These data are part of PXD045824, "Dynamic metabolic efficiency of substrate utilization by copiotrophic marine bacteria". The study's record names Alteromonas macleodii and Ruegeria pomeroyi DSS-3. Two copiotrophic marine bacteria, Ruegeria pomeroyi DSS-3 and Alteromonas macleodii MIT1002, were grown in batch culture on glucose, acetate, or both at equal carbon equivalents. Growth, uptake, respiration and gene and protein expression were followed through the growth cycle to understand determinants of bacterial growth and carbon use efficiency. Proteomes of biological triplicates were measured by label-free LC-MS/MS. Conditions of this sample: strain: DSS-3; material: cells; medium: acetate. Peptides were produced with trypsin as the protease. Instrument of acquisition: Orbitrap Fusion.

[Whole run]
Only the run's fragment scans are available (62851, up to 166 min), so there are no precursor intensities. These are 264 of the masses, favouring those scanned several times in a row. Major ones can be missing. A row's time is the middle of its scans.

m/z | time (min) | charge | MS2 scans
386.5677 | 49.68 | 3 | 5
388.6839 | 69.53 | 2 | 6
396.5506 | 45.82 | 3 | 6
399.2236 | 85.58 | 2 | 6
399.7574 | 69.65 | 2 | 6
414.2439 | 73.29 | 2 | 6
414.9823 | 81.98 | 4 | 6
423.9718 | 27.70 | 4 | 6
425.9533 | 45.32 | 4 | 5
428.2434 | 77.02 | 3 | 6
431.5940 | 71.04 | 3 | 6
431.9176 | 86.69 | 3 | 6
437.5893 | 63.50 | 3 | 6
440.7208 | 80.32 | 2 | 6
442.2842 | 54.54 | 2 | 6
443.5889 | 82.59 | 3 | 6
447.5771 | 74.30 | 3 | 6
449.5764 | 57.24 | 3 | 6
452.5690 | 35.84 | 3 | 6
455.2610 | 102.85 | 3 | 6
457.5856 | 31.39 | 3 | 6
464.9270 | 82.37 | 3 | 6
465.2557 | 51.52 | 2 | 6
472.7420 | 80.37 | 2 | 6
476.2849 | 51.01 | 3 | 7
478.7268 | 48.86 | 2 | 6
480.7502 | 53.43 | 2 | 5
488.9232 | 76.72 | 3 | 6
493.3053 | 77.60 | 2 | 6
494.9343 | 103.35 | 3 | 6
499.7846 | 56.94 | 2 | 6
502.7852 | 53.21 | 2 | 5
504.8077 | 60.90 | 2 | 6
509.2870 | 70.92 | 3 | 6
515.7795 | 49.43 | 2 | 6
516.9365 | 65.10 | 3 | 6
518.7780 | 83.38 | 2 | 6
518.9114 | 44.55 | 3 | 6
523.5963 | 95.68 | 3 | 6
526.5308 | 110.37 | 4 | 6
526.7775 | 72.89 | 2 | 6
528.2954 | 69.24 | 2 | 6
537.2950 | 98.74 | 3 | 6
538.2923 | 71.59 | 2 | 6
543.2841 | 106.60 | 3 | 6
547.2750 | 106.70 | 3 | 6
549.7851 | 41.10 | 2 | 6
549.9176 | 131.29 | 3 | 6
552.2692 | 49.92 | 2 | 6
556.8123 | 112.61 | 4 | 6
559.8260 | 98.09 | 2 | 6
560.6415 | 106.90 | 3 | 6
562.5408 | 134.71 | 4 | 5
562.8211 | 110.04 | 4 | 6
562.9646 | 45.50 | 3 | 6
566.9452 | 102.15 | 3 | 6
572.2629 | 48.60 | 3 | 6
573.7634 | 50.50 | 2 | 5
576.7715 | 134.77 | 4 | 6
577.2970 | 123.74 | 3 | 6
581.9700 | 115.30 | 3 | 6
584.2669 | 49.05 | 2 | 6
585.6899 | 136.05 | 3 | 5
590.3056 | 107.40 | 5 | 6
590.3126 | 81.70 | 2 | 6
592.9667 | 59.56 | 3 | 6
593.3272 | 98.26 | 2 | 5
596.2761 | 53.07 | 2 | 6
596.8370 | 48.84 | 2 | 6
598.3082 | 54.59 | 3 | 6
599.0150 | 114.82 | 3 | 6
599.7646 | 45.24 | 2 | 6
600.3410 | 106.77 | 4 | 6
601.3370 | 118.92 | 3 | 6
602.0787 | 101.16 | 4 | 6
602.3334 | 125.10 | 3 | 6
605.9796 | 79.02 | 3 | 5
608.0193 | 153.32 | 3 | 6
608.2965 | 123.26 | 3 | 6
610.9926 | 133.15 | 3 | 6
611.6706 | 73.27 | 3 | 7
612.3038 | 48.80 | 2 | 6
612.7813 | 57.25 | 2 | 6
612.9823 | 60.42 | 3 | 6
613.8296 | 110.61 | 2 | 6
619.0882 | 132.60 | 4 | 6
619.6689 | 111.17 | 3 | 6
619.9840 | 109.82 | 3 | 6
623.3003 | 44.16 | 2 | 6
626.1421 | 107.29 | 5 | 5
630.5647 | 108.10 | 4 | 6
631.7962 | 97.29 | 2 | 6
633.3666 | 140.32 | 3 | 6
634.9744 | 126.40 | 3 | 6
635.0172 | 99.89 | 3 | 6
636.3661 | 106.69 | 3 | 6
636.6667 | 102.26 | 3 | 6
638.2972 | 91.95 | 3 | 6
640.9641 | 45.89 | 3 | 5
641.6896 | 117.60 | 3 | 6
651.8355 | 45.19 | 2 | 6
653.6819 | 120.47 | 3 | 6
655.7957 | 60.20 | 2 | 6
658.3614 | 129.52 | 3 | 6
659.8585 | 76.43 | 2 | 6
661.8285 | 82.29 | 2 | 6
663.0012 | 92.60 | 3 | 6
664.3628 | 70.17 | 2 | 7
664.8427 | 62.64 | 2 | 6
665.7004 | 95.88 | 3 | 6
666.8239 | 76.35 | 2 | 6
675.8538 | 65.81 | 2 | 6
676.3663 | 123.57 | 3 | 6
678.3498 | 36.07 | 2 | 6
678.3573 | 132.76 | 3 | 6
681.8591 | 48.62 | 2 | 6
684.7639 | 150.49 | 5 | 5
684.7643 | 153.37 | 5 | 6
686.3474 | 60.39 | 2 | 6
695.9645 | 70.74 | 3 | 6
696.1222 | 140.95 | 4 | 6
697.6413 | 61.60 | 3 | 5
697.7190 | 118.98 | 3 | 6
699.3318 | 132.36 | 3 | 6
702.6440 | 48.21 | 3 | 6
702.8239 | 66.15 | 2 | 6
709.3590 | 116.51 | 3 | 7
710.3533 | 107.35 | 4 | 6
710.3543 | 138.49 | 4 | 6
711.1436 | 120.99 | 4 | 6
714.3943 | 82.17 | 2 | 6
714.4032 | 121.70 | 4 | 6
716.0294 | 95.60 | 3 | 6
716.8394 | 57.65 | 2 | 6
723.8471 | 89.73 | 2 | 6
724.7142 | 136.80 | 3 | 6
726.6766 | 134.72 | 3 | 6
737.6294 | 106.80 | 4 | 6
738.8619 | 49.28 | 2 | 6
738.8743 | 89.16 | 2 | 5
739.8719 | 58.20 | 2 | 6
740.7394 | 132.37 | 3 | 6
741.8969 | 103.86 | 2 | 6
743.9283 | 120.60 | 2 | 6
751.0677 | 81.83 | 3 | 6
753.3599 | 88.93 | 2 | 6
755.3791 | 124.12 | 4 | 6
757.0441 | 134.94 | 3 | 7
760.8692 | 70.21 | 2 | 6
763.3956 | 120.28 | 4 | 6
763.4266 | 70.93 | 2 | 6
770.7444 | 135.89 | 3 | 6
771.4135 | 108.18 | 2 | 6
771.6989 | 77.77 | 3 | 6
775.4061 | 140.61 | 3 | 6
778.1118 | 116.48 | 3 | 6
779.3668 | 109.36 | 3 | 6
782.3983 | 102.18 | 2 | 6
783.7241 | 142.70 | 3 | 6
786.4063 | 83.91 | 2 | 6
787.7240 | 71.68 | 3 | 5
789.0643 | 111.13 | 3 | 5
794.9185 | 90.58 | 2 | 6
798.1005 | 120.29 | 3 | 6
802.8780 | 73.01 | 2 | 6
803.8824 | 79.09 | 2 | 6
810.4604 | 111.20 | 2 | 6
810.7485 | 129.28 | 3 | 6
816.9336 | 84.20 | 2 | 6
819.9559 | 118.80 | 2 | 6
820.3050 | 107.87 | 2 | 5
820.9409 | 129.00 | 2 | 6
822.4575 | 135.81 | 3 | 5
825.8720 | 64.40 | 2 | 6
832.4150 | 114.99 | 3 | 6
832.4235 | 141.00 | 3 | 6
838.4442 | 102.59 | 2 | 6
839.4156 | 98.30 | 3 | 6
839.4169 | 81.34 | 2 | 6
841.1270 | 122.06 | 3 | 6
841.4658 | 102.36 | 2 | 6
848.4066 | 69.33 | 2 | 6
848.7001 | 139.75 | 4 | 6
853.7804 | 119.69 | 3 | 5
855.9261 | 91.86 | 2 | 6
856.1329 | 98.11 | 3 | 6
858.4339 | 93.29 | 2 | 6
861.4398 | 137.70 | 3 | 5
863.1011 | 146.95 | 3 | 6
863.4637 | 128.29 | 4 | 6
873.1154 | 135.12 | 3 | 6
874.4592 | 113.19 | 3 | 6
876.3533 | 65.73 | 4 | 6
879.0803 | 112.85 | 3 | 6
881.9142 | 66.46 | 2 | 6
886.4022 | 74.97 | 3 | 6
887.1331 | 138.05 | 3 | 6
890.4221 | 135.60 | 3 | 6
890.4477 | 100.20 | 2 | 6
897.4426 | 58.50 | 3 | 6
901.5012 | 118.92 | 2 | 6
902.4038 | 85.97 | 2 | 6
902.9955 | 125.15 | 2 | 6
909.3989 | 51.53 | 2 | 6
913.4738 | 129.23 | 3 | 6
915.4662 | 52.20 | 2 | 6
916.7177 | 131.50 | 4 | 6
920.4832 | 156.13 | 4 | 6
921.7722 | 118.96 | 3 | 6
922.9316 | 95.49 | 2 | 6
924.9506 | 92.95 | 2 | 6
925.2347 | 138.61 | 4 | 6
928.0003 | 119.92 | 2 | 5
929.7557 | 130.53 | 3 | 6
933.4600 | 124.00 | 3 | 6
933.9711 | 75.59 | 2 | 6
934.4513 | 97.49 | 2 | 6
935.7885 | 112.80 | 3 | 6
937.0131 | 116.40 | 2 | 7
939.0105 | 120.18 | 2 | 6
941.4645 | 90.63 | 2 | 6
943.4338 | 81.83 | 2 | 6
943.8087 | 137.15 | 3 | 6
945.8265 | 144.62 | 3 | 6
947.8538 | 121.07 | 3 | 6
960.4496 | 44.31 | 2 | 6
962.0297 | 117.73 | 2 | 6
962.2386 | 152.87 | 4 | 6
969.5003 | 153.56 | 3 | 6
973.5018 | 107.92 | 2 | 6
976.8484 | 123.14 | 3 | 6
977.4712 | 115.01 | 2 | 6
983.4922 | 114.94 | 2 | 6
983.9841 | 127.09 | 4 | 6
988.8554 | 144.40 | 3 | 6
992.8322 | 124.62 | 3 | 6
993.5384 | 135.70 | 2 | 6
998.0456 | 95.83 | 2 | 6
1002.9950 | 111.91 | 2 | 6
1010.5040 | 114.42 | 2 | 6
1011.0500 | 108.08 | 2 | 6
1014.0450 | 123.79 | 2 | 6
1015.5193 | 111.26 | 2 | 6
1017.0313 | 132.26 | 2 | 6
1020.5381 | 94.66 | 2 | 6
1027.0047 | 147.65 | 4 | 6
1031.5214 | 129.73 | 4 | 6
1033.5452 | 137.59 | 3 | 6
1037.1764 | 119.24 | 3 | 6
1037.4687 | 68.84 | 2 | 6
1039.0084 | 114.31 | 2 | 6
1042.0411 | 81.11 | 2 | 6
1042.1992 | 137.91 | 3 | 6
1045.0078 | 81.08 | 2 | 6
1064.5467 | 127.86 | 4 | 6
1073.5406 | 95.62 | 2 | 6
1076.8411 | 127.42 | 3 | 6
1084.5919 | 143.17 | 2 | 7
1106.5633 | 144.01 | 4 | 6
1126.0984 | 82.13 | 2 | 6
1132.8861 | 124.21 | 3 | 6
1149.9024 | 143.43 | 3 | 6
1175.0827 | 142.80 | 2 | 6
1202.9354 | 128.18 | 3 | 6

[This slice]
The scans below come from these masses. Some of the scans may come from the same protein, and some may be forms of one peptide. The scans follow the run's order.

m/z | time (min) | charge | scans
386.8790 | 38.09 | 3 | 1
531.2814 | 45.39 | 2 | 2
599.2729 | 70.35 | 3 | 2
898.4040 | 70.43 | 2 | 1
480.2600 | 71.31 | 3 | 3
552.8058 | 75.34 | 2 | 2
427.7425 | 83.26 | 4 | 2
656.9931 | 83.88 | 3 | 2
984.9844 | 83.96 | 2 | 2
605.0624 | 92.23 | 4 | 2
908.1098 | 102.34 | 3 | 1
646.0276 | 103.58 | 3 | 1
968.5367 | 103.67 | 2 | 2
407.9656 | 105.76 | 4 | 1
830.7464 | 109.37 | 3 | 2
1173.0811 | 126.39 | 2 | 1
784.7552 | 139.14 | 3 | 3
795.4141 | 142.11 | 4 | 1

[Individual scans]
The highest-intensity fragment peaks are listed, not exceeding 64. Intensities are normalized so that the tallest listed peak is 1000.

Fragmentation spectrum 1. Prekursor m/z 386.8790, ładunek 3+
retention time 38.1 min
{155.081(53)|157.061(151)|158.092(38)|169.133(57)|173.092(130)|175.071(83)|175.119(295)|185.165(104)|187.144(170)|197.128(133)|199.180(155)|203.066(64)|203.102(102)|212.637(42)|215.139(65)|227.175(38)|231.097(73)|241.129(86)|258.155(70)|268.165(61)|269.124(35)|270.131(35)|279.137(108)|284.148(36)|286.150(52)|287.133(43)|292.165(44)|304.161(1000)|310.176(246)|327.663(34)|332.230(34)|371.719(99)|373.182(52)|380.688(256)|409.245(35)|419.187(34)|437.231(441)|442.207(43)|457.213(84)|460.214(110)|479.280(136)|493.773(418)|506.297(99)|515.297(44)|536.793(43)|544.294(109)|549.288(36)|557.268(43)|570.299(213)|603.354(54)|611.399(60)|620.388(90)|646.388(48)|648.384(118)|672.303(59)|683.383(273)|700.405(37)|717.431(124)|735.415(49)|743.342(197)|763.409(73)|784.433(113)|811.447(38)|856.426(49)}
Leading candidate: ATLIANRDER
Assignment confidence: firm
Source protein: Protocatechuate 3,4-dioxygenase alpha subunit (pcaG, Q5LLI4)
Identified fragments:
304.16 → y2
437.23 → y7^2+
493.77 → y8^2+
175.12 → y1
380.69 → y6^2+
743.34 → y6-NH3
187.14 → int. TL-CO
199.18 → int. LI-CO
197.13 → int. TL-H2O
173.09 → b2
544.29 → y9^2+
457.21 → int. ANRD
215.14 → int. TL
268.17 → b3-H2O
672.30 → y5-NH3
155.08 → b2-H2O
286.15 → y2-H2O
856.43 → y7-NH3
287.13 → y2-NH3
158.09 → y1-NH3
227.18 → int. LI
419.19 → y3

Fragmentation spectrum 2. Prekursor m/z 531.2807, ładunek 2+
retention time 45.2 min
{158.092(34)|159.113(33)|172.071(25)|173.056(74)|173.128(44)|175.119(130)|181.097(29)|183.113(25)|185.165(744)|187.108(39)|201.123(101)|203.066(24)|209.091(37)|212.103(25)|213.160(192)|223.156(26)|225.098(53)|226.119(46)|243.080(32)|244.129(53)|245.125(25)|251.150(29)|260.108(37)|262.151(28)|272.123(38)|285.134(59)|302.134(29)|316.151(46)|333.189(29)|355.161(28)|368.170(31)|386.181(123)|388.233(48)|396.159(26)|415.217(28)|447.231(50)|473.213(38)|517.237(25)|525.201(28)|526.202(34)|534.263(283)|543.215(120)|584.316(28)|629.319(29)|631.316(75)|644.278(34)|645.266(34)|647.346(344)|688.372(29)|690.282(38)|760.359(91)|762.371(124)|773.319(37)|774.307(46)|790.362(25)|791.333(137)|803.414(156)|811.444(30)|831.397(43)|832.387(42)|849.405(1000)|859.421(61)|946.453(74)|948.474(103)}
Leading candidate: LVSDISNASR
Assignment confidence: firm
Source protein: histidine kinase (chvG, Q5LVJ0)
Identified fragments:
849.41 → y8
185.17 → a2
647.35 → y6
534.26 → y5
213.16 → b2
175.12 → y1
762.37 → y7
948.47 → y9
201.12 → int. IS
447.23 → y4
316.15 → int. SDI
173.13 → int. IS-CO
831.40 → y8-H2O
832.39 → y8-NH3
187.11 → int. VS
158.09 → y1-NH3
159.11 → int. VS-CO
302.13 → int. VSD
333.19 → y3
415.22 → b4
262.15 → y2
245.13 → y2-NH3
517.24 → y5-NH3
183.11 → int. IS-H2O
203.07 → int. SD

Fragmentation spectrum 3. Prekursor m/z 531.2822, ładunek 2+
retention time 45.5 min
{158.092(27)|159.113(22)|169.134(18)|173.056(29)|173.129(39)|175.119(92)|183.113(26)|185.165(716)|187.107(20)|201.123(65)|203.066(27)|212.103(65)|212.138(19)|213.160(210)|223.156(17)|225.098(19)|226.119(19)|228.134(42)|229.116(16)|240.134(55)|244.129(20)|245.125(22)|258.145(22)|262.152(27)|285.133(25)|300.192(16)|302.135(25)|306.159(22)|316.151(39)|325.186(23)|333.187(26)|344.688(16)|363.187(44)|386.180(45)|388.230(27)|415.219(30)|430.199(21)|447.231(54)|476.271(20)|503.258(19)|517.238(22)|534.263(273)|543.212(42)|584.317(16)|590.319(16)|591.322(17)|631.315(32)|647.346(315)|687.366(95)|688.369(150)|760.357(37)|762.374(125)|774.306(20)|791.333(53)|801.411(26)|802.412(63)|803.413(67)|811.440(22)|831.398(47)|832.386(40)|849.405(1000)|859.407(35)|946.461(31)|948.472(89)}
The same precursor as scan 2 and at about the same time. Shared peaks include that scan's y2, y3, y4, y5, y6, y7, y8 and y9.
Leading candidate: LVSDISNASR
Assignment confidence: firm
Source protein: histidine kinase (chvG, Q5LVJ0)
Identified fragments:
849.41 → y8
185.17 → a2
647.35 → y6
534.26 → y5
213.16 → b2
762.37 → y7
175.12 → y1
948.47 → y9
201.12 → int. IS
447.23 → y4
831.40 → y8-H2O
832.39 → y8-NH3
173.13 → int. IS-CO
316.15 → int. SDI
415.22 → b4
262.15 → y2
203.07 → int. SD
158.09 → y1-NH3
183.11 → int. IS-H2O
333.19 → y3
302.14 → int. VSD
245.13 → y2-NH3
517.24 → y5-NH3
159.11 → int. VS-CO
187.11 → int. VS
300.19 → b3
229.12 → int. DI
Probable co-eluting peptide: GSINPNISEK [z=2] - b3 258.15, y3 363.19, y4 476.27, y6 687.37, y7 801.41

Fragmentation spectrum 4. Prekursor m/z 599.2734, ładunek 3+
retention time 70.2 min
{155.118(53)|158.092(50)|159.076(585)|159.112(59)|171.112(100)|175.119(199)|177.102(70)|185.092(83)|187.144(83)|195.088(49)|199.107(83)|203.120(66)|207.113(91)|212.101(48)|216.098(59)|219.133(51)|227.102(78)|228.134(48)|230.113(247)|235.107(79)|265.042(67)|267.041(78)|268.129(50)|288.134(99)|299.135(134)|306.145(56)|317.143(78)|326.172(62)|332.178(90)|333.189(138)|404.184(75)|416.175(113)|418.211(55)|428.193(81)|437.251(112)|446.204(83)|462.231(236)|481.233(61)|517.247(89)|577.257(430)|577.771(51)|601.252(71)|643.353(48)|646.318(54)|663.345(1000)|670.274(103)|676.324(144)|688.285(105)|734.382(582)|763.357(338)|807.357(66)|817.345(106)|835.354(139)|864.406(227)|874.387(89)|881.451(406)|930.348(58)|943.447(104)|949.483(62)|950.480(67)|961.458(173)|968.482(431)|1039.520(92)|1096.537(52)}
Leading candidate: MFHGQSFPTSVDETGR
Assignment confidence: firm
Source protein: Transcriptional regulator MraZ (mraZ, Q5LU80)
Identified fragments:
577.26 → y5
763.36 → y7
462.23 → y4
864.41 → y8
175.12 → y1
961.46 → y9
676.32 → y6
835.35 → b7
333.19 → y3
416.18 → b3
817.35 → b7-H2O
688.29 → b6
943.45 → y9-H2O
670.27 → b6-H2O
601.25 → b5
807.36 → a7
481.23 → y9^2+
158.09 → y1-NH3

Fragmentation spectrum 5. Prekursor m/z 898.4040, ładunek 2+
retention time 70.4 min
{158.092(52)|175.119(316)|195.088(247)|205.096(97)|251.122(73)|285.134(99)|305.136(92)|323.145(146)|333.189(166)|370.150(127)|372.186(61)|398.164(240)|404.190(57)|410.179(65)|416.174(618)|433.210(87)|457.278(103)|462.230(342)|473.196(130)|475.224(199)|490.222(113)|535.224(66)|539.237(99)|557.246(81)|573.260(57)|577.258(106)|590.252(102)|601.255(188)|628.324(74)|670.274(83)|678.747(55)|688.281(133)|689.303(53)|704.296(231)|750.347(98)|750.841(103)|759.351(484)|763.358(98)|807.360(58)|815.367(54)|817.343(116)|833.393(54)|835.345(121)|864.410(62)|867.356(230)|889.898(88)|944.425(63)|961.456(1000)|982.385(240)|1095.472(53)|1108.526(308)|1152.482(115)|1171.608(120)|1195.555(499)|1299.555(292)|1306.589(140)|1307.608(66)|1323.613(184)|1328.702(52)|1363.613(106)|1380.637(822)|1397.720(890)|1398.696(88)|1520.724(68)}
Same neutral mass as scan 4, at another charge and at about the same time. Shared peaks include that scan's b6, y1, y3, y4, y5, y7, y8 and y9.
Leading candidate: MFHGQSFPTSVDETGR
Assignment confidence: firm
Source protein: Transcriptional regulator MraZ (mraZ, Q5LU80)
Identified fragments:
961.46 → y9
1380.64 → y13
416.17 → b3
1195.56 → y11
759.35 → y14^2+
462.23 → y4
175.12 → y1
1108.53 → y10
195.09 → int. HG
398.16 → b3-H2O
601.26 → b5
1323.61 → y12
333.19 → y3
323.15 → int. HGQ
1306.59 → y12-NH3
688.28 → b6
473.20 → b4
817.34 → b7-H2O
1363.61 → y13-NH3
577.26 → y5
750.84 → y14-NH3^2+
285.13 → int. FH
763.36 → y7
750.35 → y14-H2O^2+
889.90 → prec-NH3^2+
433.21 → int. SFPT
670.27 → b6-H2O
251.12 → a2
410.18 → int. HGQS
944.43 → y9-NH3
864.41 → y8
573.26 → a5
158.09 → y1-NH3

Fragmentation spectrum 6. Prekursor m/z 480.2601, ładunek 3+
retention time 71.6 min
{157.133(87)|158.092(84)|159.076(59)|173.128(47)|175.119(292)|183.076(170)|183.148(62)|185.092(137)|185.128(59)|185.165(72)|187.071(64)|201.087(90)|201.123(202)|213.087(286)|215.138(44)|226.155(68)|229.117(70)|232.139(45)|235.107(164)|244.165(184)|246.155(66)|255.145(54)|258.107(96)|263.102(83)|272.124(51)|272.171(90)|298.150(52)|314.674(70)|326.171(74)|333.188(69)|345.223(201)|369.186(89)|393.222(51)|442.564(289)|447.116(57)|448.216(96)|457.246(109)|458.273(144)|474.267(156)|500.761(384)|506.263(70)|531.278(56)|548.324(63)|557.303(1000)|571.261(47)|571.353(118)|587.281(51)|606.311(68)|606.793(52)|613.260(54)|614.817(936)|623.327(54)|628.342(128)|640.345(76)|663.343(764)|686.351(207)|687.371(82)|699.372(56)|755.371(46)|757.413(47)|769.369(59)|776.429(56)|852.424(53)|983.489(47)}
Leading candidate: IPDLSARPDEIGR
Assignment confidence: firm
Source protein: histidine kinase (chvG, Q5LVJ0)
Identified fragments:
557.30 → y10^2+
614.82 → y11^2+
663.34 → y12^2+
500.76 → y9^2+
175.12 → y1
442.56 → y12^3+
213.09 → int. PD
686.35 → y6
201.12 → int. LS
345.22 → y3
474.27 → y4
185.09 → int. PD-CO
457.25 → y8^2+
369.19 → int. RPD
158.09 → y1-NH3
640.35 → int. PDLSAR
326.17 → b3
229.12 → int. DL
183.15 → a2
159.08 → int. SA
983.49 → y9-NH3
173.13 → int. LS-CO
232.14 → y2

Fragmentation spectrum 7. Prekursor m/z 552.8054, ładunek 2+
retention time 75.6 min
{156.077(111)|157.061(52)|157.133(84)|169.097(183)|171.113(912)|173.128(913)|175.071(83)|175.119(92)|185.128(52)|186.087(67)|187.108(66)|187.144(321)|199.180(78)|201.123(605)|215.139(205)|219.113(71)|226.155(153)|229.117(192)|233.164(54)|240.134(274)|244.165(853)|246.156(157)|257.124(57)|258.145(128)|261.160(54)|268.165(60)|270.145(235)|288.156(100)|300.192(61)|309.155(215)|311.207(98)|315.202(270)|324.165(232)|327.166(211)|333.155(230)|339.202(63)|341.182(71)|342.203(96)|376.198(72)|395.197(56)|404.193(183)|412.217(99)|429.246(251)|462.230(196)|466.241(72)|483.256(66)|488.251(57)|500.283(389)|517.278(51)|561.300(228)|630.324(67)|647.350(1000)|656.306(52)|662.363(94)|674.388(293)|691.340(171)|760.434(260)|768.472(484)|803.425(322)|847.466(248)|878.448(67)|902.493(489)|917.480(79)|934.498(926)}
Leading candidate: AVSSIFANAPK
Assignment confidence: firm
Source protein: histidine kinase (chvG, Q5LVJ0)
Identified fragments:
647.35 → y6
934.50 → y9
171.11 → b2
244.17 → y2
500.28 → y5
240.13 → b3-H2O
315.20 → y3
760.43 → y7
429.25 → y4
847.47 → y8
270.15 → int. SSI-H2O
333.16 → int. FAN
327.17 → b4-H2O
404.19 → int. FANA
169.10 → int. AP
226.16 → y2-H2O
258.15 → b3
288.16 → int. SSI
412.22 → y4-NH3
175.07 → int. SS
917.48 → y9-NH3
219.11 → int. FA
630.32 → y6-NH3
186.09 → int. AN
483.26 → y5-NH3
187.11 → int. VS
257.12 → int. ANA
233.16 → int. IF-CO
261.16 → int. IF
157.06 → int. SS-H2O
Probable co-eluting peptide: TVVELVSEAR [z=2] - y1 175.12, b2 201.12, y2 246.16, b3 300.19, y4 462.23, y5 561.30, y7 803.43, y8 902.49

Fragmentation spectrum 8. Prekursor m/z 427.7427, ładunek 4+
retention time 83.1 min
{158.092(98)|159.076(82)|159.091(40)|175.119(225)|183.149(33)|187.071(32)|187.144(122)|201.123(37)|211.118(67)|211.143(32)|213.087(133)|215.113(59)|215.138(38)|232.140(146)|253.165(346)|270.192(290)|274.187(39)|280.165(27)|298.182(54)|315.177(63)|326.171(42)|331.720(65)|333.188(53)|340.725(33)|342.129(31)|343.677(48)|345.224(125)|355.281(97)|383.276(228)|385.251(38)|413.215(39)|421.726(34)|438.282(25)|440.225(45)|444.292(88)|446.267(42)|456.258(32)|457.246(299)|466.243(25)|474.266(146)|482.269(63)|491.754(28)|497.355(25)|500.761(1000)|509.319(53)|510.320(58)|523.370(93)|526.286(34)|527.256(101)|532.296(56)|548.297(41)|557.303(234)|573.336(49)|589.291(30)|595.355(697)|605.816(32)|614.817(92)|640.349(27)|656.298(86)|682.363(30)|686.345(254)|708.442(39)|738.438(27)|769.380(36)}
Against scan 6, this peptide measures about 269.18 Da heavier. Recurring here: scan 6's y2, y3, y4, y6, y8^2+, y9^2+, y10^2+ and y11^2+. Moved by the same mass, divided by the ion's charge: that scan's b3 to 595.36 (b5 here), y12^3+ to 532.30 (y14^3+ here).
Leading candidate: IRIPDLSARPDEIGR
Assignment confidence: firm
Source protein: histidine kinase (chvG, Q5LVJ0)
Identified fragments:
500.76 → y9^2+
595.36 → b5
253.17 → b2-NH3
457.25 → y8^2+
270.19 → b2
686.35 → y6
557.30 → y10^2+
383.28 → b3
175.12 → y1
474.27 → y4
232.14 → y2
213.09 → int. PD
345.22 → y3
158.09 → y1-NH3
355.28 → a3
614.82 → y11^2+
159.08 → int. SA
482.27 → int. RIPD
315.18 → int. SAR
215.11 → y2-NH3
532.30 → y14^3+
298.18 → b5^2+
343.68 → y6^2+
440.23 → int. ARPD
326.17 → int. IPD
548.30 → y10-H2O^2+
413.22 → y7-NH3^2+
708.44 → b6
201.12 → int. LS
421.73 → y7^2+
183.15 → int. IP-CO
456.26 → y4-H2O
211.14 → int. IP
605.82 → y11-H2O^2+
342.13 → int. PDE
589.29 → y5
682.36 → b12^2+
491.75 → y9-H2O^2+

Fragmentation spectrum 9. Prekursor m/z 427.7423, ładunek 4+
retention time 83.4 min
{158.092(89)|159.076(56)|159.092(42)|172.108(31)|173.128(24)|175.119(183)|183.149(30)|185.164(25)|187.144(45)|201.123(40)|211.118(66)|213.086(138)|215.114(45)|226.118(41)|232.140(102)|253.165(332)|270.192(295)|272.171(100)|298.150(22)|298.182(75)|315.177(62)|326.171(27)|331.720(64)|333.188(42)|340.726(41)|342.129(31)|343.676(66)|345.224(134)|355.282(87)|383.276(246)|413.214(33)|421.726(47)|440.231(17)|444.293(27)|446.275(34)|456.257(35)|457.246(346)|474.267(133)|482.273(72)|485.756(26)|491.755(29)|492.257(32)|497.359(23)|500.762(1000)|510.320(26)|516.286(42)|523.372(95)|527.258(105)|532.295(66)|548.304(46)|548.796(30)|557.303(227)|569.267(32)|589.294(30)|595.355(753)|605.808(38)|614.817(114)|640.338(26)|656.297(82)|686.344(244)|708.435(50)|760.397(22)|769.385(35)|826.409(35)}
The same precursor as scan 8 and at about the same time. Shared peaks include scan 8's y6, y6^2+, y7^2+, y8^2+, y9^2+, y10^2+, y11^2+ and y14^3+.
Leading candidate: IRIPDLSARPDEIGR
Assignment confidence: firm
Source protein: histidine kinase (chvG, Q5LVJ0)
Identified fragments:
500.76 → y9^2+
595.36 → b5
457.25 → y8^2+
253.17 → b2-NH3
270.19 → b2
383.28 → b3
686.34 → y6
557.30 → y10^2+
175.12 → y1
213.09 → int. PD
345.22 → y3
474.27 → y4
614.82 → y11^2+
232.14 → y2
158.09 → y1-NH3
355.28 → a3
298.18 → b5^2+
482.27 → int. RIPD
532.30 → y14^3+
343.68 → y6^2+
315.18 → int. SAR
159.08 → int. SA
708.44 → b6
421.73 → y7^2+
548.30 → y10-H2O^2+
215.11 → y2-NH3
201.12 → int. LS
605.81 → y11-H2O^2+
456.26 → y4-H2O
413.21 → y7-NH3^2+
492.26 → y9-H2O^2+ isotope
342.13 → int. PDE
589.29 → y5
491.76 → y9-H2O^2+
326.17 → int. IPD
640.34 → int. PDLSAR
173.13 → int. LS-CO

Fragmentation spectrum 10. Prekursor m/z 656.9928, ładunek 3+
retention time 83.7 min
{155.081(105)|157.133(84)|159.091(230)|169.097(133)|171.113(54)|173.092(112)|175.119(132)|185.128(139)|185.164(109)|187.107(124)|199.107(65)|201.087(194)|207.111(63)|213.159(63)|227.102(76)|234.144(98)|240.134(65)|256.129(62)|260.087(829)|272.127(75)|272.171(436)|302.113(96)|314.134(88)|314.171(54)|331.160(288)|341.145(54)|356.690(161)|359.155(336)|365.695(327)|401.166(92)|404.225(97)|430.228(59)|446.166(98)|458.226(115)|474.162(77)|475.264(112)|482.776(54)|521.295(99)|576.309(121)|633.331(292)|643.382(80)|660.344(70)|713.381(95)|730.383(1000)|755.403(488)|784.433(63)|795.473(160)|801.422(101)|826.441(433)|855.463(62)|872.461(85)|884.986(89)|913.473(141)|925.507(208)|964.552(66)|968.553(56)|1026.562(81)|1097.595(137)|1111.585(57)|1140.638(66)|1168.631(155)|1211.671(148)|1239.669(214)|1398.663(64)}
Leading candidate: SGDVVLGDDWVAPHSTVSK
Assignment confidence: firm
Source protein: histidine kinase (chvG, Q5LVJ0)
Identified fragments:
260.09 → b3
755.40 → y7
826.44 → y8
359.16 → b4
331.16 → a4
159.09 → imm(W)
925.51 → y9
458.23 → b5
521.30 → y5
234.14 → y2
401.17 → int. LGDD
474.16 → int. GDDW
1398.66 → y13
430.23 → a5
1111.59 → y10
341.15 → b4-H2O
Probable co-eluting peptide: AELSGLRADLAAAPGTAASAR [z=3] - y1 175.12, b2 201.09, b3 314.17, y4 404.23, y5 475.26, y6 576.31, y7 633.33, y8 730.38, y9 801.42, y10 872.46, b9 913.47, b10 1026.56, b11 1097.60, b12 1168.63, b13 1239.67

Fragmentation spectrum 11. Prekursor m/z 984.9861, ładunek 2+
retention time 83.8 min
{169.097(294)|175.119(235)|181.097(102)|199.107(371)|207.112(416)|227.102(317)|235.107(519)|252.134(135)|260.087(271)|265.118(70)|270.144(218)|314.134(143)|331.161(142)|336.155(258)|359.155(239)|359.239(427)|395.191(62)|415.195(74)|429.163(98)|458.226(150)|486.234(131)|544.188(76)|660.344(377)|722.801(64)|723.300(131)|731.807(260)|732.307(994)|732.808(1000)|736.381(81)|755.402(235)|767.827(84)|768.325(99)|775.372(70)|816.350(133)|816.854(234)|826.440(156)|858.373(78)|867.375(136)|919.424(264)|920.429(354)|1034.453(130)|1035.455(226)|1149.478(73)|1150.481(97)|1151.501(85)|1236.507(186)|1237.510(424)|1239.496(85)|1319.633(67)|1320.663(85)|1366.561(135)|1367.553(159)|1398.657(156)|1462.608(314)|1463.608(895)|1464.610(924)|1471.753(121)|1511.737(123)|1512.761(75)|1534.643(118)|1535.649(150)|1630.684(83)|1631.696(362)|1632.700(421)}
Same neutral mass as scan 10, at another charge and at about the same time. The peaks in common include that scan's b3, b4, b5, y7, y8 and y13.
Leading candidate: SGDVVLGDDWVAPHSTVSK
Assignment confidence: good
Source protein: histidine kinase (chvG, Q5LVJ0)
Identified fragments:
260.09 → b3
359.16 → b4
755.40 → y7
826.44 → y8
1398.66 → y13
458.23 → b5
331.16 → a4
1511.74 → y14
858.37 → b9
Probable co-eluting peptide: AYTPAPESDDGSDWDAIR [z=2] - y1 175.12, b2 235.11, b3 336.16, y3 359.24, y5 660.34, y6 775.37, y8 919.42, y9 1034.45, y10 1149.48, y11 1236.51, y13 1462.61, y15 1630.68

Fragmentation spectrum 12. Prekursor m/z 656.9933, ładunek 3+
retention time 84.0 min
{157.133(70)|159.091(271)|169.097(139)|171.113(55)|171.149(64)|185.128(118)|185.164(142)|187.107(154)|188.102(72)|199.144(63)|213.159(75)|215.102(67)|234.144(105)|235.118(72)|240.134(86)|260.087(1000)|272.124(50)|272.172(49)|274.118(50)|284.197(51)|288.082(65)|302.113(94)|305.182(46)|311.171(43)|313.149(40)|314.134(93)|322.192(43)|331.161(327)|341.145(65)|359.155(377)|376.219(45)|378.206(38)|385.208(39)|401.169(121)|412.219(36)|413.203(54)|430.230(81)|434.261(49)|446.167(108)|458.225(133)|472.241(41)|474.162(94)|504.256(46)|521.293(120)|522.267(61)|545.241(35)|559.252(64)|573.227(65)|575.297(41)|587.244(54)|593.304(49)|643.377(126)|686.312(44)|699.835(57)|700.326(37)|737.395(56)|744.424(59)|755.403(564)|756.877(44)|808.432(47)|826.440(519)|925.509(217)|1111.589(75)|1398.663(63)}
The same neutral mass as scan 11, at another charge and at about the same time. The peaks in common include that scan's b3, b4, b5, y7, y8 and y13.
Leading candidate: SGDVVLGDDWVAPHSTVSK
Assignment confidence: firm
Source protein: histidine kinase (chvG, Q5LVJ0)
Identified fragments:
260.09 → b3
755.40 → y7
826.44 → y8
359.16 → b4
331.16 → a4
159.09 → imm(W)
925.51 → y9
187.11 → int. VS
185.16 → int. VL-CO
169.10 → int. AP
458.23 → b5
401.17 → int. LGDD
521.29 → y5
234.14 → y2
302.11 → int. DW
474.16 → int. GDDW
430.23 → a5
213.16 → int. VL
1111.59 → y10
235.12 → int. PH
215.10 → int. DV
288.08 → int. GDD
341.15 → b4-H2O
171.15 → int. VV-CO
1398.66 → y13
199.14 → int. VV
522.27 → int. PHSTV
699.84 → y13^2+
737.40 → y7-H2O
171.11 → int. LG
274.12 → int. DW-CO
272.12 → int. GDV
434.26 → y4
808.43 → y8-H2O
385.21 → int. VLGD
378.21 → y7^2+

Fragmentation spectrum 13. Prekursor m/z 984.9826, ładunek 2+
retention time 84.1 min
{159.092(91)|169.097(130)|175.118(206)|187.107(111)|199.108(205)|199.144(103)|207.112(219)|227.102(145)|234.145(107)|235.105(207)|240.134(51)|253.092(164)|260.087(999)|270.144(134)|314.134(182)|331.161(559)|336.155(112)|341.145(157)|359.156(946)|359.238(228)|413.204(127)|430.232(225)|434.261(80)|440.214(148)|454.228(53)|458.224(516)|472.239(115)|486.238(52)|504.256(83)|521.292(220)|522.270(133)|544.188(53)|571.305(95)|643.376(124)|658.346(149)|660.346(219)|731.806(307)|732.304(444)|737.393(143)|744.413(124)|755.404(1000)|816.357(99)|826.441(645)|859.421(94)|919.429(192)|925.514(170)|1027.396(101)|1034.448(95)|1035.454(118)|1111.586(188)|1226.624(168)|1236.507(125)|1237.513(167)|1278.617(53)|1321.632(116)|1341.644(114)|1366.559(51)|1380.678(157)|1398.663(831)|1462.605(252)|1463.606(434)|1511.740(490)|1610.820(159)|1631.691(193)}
The same neutral mass as scan 10, at another charge and at about the same time. Shared peaks include scan 10's b5, y2, y5, y7, y8, y9, y10 and y13.
Leading candidate: SGDVVLGDDWVAPHSTVSK
Assignment confidence: firm
Source protein: histidine kinase (chvG, Q5LVJ0)
Identified fragments:
755.40 → y7
260.09 → b3
359.16 → b4
1398.66 → y13
826.44 → y8
331.16 → a4
458.22 → b5
1511.74 → y14
430.23 → a5
521.29 → y5
1111.59 → y10
925.51 → y9
1226.62 → y11
1610.82 → y15
341.15 → b4-H2O
658.35 → y6
440.21 → b5-H2O
737.39 → y7-H2O
522.27 → int. PHSTV
169.10 → int. AP
1341.64 → y12
187.11 → int. VS
234.15 → y2
199.14 → int. VV
571.31 → b6
159.09 → imm(W)
434.26 → y4
Probable co-eluting peptide: AYTPAPESDDGSDWDAIR [z=2] - y1 175.12, b3 336.16, y3 359.24, y5 660.35, y8 919.43, y9 1034.45, y11 1236.51, y13 1462.61

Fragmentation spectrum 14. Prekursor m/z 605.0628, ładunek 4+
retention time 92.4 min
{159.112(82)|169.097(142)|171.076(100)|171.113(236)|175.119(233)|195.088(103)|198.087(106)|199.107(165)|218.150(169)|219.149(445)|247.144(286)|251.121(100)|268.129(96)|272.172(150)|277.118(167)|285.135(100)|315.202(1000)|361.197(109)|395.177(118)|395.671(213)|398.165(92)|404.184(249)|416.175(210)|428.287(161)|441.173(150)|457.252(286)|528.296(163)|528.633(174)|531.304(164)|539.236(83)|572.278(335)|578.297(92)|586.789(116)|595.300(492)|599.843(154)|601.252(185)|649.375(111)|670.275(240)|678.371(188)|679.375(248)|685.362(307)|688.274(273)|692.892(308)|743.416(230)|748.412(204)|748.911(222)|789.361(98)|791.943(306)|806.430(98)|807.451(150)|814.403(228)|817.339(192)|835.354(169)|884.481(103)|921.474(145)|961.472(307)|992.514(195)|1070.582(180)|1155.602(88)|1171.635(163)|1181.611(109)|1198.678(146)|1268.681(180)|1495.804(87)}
Compared with scan 4, the neutral mass is about 621.42 Da heavier. Shared peaks include scan 4's b3, b5 and b7. Shifted by that mass, divided by the ion's charge: scan 4's y5 to 1198.68 (y11 here), y9^2+ to 791.94 (y15^2+ here).
Leading candidate: MFHGQSFPTSVDETGRLVLPAK
Assignment confidence: firm
Source protein: Transcriptional regulator MraZ (mraZ, Q5LU80)
Identified fragments:
315.20 → y3
692.89 → y13^2+
791.94 → y15^2+
670.28 → b6-H2O
743.42 → y14^2+
416.18 → b3
817.34 → b7-H2O
601.25 → b5
528.63 → y15^3+ isotope
835.35 → b7
218.15 → y2
528.30 → y15^3+
428.29 → y4
599.84 → y11^2+
1198.68 → y11
649.38 → y12^2+
251.12 → a2
398.17 → b3-H2O

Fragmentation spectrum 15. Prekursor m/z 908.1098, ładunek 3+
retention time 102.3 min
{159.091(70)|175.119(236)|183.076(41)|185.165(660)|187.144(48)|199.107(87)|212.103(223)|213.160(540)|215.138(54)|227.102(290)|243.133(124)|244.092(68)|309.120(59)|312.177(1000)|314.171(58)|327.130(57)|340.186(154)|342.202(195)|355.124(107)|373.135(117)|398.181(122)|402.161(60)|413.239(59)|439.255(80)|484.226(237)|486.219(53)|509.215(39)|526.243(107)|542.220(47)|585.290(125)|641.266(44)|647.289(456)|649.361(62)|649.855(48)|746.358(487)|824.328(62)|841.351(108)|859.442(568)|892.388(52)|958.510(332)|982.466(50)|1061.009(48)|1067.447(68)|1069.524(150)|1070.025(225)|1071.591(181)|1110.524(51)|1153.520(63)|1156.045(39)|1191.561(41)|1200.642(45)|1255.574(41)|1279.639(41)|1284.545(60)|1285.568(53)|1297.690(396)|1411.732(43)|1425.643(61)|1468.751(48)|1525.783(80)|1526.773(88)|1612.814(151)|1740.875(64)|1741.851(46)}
Leading candidate: VLEAGDPNWQSGGNPELVIVYGDHR
Assignment confidence: firm
Source protein: Transcriptional regulator MraZ (mraZ, Q5LU80)
Identified fragments:
312.18 → y2
185.17 → a2
859.44 → y7
213.16 → b2
746.36 → y6
647.29 → y5
1297.69 → y11
958.51 → y8
227.10 → int. PE
484.23 → y4
175.12 → y1
1070.03 → y19^2+ isotope
212.10 → int. PN
342.20 → b3
1071.59 → y9
340.19 → int. PEL
1612.81 → y15
1069.52 → y19^2+
585.29 → b6
243.13 → int. LE
398.18 → int. PNW
373.14 → int. EAGD
526.24 → int. PNWQ
1526.77 → y14 isotope
199.11 → int. PE-CO
439.26 → int. PELV
1525.78 → y14
159.09 → imm(W)
244.09 → int. AGD
1740.88 → y16
1425.64 → b14
413.24 → b4
314.17 → int. LEA
327.13 → int. DPN
215.14 → int. LE-CO
1110.52 → b10
982.47 → b9
1061.01 → y19-NH3^2+
1468.75 → y13
1200.64 → y10
1411.73 → y12
1255.57 → y23^2+

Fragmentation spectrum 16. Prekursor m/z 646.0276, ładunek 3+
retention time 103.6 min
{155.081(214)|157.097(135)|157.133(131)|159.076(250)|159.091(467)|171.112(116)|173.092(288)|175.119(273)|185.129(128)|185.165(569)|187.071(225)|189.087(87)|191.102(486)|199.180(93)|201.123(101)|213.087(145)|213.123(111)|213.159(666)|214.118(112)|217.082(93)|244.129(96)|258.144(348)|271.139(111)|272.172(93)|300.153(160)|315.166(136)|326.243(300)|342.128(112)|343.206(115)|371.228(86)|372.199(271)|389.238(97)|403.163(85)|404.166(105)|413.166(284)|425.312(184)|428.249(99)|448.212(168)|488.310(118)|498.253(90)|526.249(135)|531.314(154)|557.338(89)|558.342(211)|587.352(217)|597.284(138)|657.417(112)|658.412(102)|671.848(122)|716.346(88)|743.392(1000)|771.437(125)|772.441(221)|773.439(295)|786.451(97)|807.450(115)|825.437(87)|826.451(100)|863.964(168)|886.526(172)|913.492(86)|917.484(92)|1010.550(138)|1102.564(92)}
Leading candidate: VLIVVEDTGPGIPDEALAK
Assignment confidence: good
Source protein: histidine kinase (chvG, Q5LVJ0)
Identified fragments:
743.39 → y7
213.16 → b2
185.17 → a2
326.24 → b3
413.17 → int. PDEA
372.20 → y7^2+
425.31 → b4
531.31 → y5
597.28 → int. PDEALA
1010.55 → y10
526.25 → int. PDEAL
342.13 → int. PDE
201.12 → y2-NH3
913.49 → y9

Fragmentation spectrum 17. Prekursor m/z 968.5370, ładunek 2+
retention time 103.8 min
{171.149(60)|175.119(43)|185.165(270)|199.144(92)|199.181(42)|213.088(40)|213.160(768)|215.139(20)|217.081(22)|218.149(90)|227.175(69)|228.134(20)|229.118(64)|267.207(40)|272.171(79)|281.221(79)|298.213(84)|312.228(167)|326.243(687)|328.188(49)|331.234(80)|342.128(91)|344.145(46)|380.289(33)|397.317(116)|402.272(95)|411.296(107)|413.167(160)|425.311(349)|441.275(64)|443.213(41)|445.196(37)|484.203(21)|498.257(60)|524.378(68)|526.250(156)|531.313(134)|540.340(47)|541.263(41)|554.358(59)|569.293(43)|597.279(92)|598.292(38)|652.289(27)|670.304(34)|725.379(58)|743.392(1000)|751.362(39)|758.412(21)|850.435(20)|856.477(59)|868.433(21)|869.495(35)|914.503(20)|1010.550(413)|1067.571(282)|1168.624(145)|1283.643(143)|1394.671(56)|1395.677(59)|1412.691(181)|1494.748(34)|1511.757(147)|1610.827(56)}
Same neutral mass as scan 16, at another charge and at about the same time. The peaks in common include that scan's b2, b3, b4, y5, y7 and y10.
Leading candidate: VLIVVEDTGPGIPDEALAK
Assignment confidence: firm
Source protein: histidine kinase (chvG, Q5LVJ0)
Identified fragments:
743.39 → y7
213.16 → b2
326.24 → b3
1010.55 → y10
425.31 → b4
1067.57 → y11
185.17 → a2
1412.69 → y14
312.23 → int. IVV
413.17 → int. PDEA
526.25 → int. PDEAL
1511.76 → y15
1168.62 → y12
1283.64 → y13
531.31 → y5
397.32 → a4
402.27 → y4
199.14 → int. VV
342.13 → int. PDE
218.15 → y2
331.23 → y3
227.18 → int. LI
524.38 → b5
229.12 → int. VE
171.15 → int. VV-CO
856.48 → y8
1395.68 → y14-H2O isotope
725.38 → y7-H2O
1610.83 → y16
1394.67 → y14-H2O
328.19 → int. VVE
344.15 → int. VED
199.18 → int. LI-CO
443.21 → int. VVED
213.09 → int. PD
445.20 → int. VEDT
869.50 → b8
217.08 → int. DT

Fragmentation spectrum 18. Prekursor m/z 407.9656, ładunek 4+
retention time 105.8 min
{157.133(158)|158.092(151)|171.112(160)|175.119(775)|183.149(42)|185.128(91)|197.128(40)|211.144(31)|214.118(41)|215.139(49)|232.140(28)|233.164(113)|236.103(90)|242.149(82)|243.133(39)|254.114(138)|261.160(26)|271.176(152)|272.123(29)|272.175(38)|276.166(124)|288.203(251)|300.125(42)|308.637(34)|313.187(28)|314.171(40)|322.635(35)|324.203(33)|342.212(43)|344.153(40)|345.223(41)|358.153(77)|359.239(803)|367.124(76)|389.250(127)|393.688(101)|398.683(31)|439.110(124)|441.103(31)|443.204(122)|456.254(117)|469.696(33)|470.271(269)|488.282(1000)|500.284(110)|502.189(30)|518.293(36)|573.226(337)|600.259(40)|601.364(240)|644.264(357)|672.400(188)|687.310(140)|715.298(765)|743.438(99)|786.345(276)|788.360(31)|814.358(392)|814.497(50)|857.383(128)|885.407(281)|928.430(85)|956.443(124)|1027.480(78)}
Leading candidate: unassigned
Some peaks fit a peptide that may have been co-isolated: ADRDDAAVAAALEALR [z=4] - y1 175.12, y2 288.20, y3 359.24, y4 488.28, b5 573.23, y5 601.36, b6 644.26, y6 672.40, b7 715.30, y7 743.44, b9 885.41, b10 956.44, b11 1027.48

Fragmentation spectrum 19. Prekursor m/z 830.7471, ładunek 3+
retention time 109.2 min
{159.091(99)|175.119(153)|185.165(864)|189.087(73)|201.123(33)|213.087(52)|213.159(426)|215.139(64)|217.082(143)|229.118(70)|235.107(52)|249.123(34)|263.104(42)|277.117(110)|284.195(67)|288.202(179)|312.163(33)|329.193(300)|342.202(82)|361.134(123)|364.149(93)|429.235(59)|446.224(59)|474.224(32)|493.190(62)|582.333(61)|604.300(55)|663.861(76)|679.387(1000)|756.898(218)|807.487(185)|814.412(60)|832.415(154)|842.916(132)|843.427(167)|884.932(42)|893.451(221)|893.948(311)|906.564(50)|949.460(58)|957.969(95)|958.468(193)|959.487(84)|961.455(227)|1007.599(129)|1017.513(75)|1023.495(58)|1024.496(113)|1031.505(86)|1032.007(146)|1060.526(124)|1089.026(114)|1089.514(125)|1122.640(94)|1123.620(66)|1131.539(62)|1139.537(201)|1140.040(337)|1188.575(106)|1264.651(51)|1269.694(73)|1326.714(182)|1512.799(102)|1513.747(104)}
Leading candidate: VITDFETGDWGFDTVKPGPVPGR
Assignment confidence: firm
Source protein: Protocatechuate 3,4-dioxygenase alpha subunit (pcaG, Q5LLI4)
Identified fragments:
679.39 → y7
185.17 → a2
213.16 → b2
1140.04 → y21^2+ isotope
893.95 → y17^2+ isotope
329.19 → y3
893.45 → y17^2+
756.90 → y14^2+
1139.54 → y21^2+
958.47 → y18^2+ isotope
807.49 → y8
1326.71 → y13
175.12 → y1
1032.01 → b19^2+
217.08 → int. TD
842.92 → y16^2+
1007.60 → y10
1089.03 → y20^2+
277.12 → int. FE
1512.80 → y14
159.09 → imm(W)
957.97 → y18^2+
1122.64 → y11
364.15 → int. TDF
1031.51 → y19^2+
663.86 → y13^2+
1269.69 → y12
189.09 → int. TD-CO
215.14 → int. IT
493.19 → int. TDFE
582.33 → y6
814.41 → y15^2+
429.24 → b4
949.46 → y18-NH3^2+
1023.50 → b19-NH3^2+
235.11 → int. DF-CO
906.56 → y9
884.93 → y17-NH3^2+
263.10 → int. DF
249.12 → int. FE-CO
312.16 → y3-NH3
201.12 → int. TV

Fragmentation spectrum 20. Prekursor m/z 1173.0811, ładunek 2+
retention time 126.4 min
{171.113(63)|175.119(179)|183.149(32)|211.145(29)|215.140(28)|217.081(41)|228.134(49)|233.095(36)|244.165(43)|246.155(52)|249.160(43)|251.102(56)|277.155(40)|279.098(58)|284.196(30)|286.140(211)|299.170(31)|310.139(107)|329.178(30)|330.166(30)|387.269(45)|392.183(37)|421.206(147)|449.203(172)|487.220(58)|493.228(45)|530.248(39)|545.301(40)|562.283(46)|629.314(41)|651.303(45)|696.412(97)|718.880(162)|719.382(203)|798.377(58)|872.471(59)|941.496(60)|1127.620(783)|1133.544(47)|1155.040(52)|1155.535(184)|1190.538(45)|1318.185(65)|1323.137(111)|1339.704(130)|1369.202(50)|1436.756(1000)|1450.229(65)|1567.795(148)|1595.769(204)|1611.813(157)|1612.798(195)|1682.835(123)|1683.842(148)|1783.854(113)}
Leading candidate: GIDYITDMPPDPIMIQGLEAR
Assignment confidence: firm
Source protein: histidine kinase (chvG, Q5LVJ0)
Identified fragments:
1436.76 → y13
1127.62 → y10
286.14 → b3
719.38 → y13^2+ isotope
175.12 → y1
449.20 → b4
718.88 → y13^2+
1683.84 → y15 isotope
1567.80 → y14
421.21 → a4
1339.70 → y12
1682.84 → y15
1783.85 → y16
310.14 → int. PPD
171.11 → b2
279.10 → int. DY
251.10 → int. DY-CO
246.16 → y2
562.28 → b5
493.23 → int. DYIT
249.16 → int. YI-CO
217.08 → int. TD
545.30 → y5
277.16 → int. YI
392.18 → int. IDY
183.15 → int. PI-CO
299.17 → int. IQG
330.17 → int. ITD
211.15 → int. PI
215.14 → int. IT

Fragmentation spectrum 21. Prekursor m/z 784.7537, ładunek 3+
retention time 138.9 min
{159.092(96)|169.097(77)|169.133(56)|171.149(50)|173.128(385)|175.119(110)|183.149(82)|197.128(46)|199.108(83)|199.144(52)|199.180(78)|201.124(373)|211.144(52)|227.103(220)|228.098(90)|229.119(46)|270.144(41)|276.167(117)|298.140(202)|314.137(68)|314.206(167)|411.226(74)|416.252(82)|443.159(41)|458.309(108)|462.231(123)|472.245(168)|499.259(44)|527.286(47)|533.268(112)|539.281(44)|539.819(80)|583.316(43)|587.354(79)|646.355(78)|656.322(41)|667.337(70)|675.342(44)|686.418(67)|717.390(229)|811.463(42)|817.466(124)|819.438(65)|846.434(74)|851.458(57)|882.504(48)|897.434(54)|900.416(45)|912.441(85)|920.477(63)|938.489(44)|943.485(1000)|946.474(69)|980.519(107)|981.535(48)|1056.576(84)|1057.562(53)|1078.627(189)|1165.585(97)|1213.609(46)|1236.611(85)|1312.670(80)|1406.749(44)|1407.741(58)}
Leading candidate: SSAPALEQQIASLLPEALAGETR
Assignment confidence: firm
Source protein: histidine kinase (chvG, Q5LVJ0)
Identified fragments:
943.49 → y9
717.39 → y7
298.14 → int. PEA
472.25 → y9^2+
314.21 → int. SLL
462.23 → y4
276.17 → y2
533.27 → y5
175.12 → y1
1165.59 → b12-H2O
228.10 → b3-H2O
912.44 → b9
1056.58 → y10
646.36 → y6
411.23 → int. PALE
846.43 → y8
667.34 → int. PALEQQ
527.29 → b6
539.28 → int. PALEQ
656.32 → b7

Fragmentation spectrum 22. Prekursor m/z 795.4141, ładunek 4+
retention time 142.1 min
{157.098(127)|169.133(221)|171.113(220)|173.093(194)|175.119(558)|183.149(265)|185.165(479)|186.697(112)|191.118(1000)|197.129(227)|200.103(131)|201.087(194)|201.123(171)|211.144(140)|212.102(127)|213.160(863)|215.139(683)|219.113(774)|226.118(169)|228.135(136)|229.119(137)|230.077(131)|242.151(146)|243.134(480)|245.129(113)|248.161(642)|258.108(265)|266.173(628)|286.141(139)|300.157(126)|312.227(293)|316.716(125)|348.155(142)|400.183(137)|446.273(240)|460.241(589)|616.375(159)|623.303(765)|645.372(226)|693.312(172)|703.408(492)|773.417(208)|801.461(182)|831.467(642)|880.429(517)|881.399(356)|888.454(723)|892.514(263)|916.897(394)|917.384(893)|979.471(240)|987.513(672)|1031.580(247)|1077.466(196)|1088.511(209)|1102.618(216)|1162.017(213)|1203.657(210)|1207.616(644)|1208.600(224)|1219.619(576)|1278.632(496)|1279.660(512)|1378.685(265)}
Leading candidate: IEGNEQFAADVAHEIKNPLASLQSAVGTLR
Assignment confidence: good
Source protein: histidine kinase (chvG, Q5LVJ0)
Identified fragments:
215.14 → a2
831.47 → y8
175.12 → y1
703.41 → y7
243.13 → b2
1031.58 → y10
446.27 → y4
645.37 → y18^3+
1102.62 → y11
616.38 → y6
300.16 → b3

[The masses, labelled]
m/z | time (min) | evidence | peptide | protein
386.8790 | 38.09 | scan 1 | ATLIANRDER | pcaG
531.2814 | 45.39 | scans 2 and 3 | LVSDISNASR | chvG
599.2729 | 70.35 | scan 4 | MFHGQSFPTSVDETGR | mraZ
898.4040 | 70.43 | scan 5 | MFHGQSFPTSVDETGR | mraZ
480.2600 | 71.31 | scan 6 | IPDLSARPDEIGR | chvG
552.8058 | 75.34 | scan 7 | AVSSIFANAPK | chvG
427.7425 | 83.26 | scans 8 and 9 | IRIPDLSARPDEIGR | chvG
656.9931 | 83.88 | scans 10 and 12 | SGDVVLGDDWVAPHSTVSK | chvG
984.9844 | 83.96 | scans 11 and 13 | SGDVVLGDDWVAPHSTVSK | chvG
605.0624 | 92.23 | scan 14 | MFHGQSFPTSVDETGRLVLPAK | mraZ
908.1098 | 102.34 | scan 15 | VLEAGDPNWQSGGNPELVIVYGDHR | mraZ
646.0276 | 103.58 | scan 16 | VLIVVEDTGPGIPDEALAK | chvG
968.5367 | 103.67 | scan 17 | VLIVVEDTGPGIPDEALAK | chvG
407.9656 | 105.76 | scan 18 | unknown | -
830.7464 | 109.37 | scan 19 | VITDFETGDWGFDTVKPGPVPGR | pcaG
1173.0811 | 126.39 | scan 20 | GIDYITDMPPDPIMIQGLEAR | chvG
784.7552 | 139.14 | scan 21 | SSAPALEQQIASLLPEALAGETR | chvG
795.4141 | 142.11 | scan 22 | IEGNEQFAADVAHEIKNPLASLQSAVGTLR | chvG

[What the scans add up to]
- Scans 1 and 19: 2 peptides of Protocatechuate 3,4-dioxygenase alpha subunit (pcaG, Q5LLI4). These scans cover residues 101-123 and 174-183 of its 206 residues.
- Scans 2, 3, 6, 7, 8, 9, 10, 11, 12, 13, 16, 17, 20, 21 and 22: 9 peptides of histidine kinase (chvG, Q5LVJ0). These scans cover residues 12-30, 177-210, 308-322, 338-367, 392-401, 435-455 and 488-506 of its 569 residues.
- Scans 4, 5, 14 and 15: 3 peptides of Transcriptional regulator MraZ (mraZ, Q5LU80). These scans cover residues 28-52 and 87-108 of its 167 residues.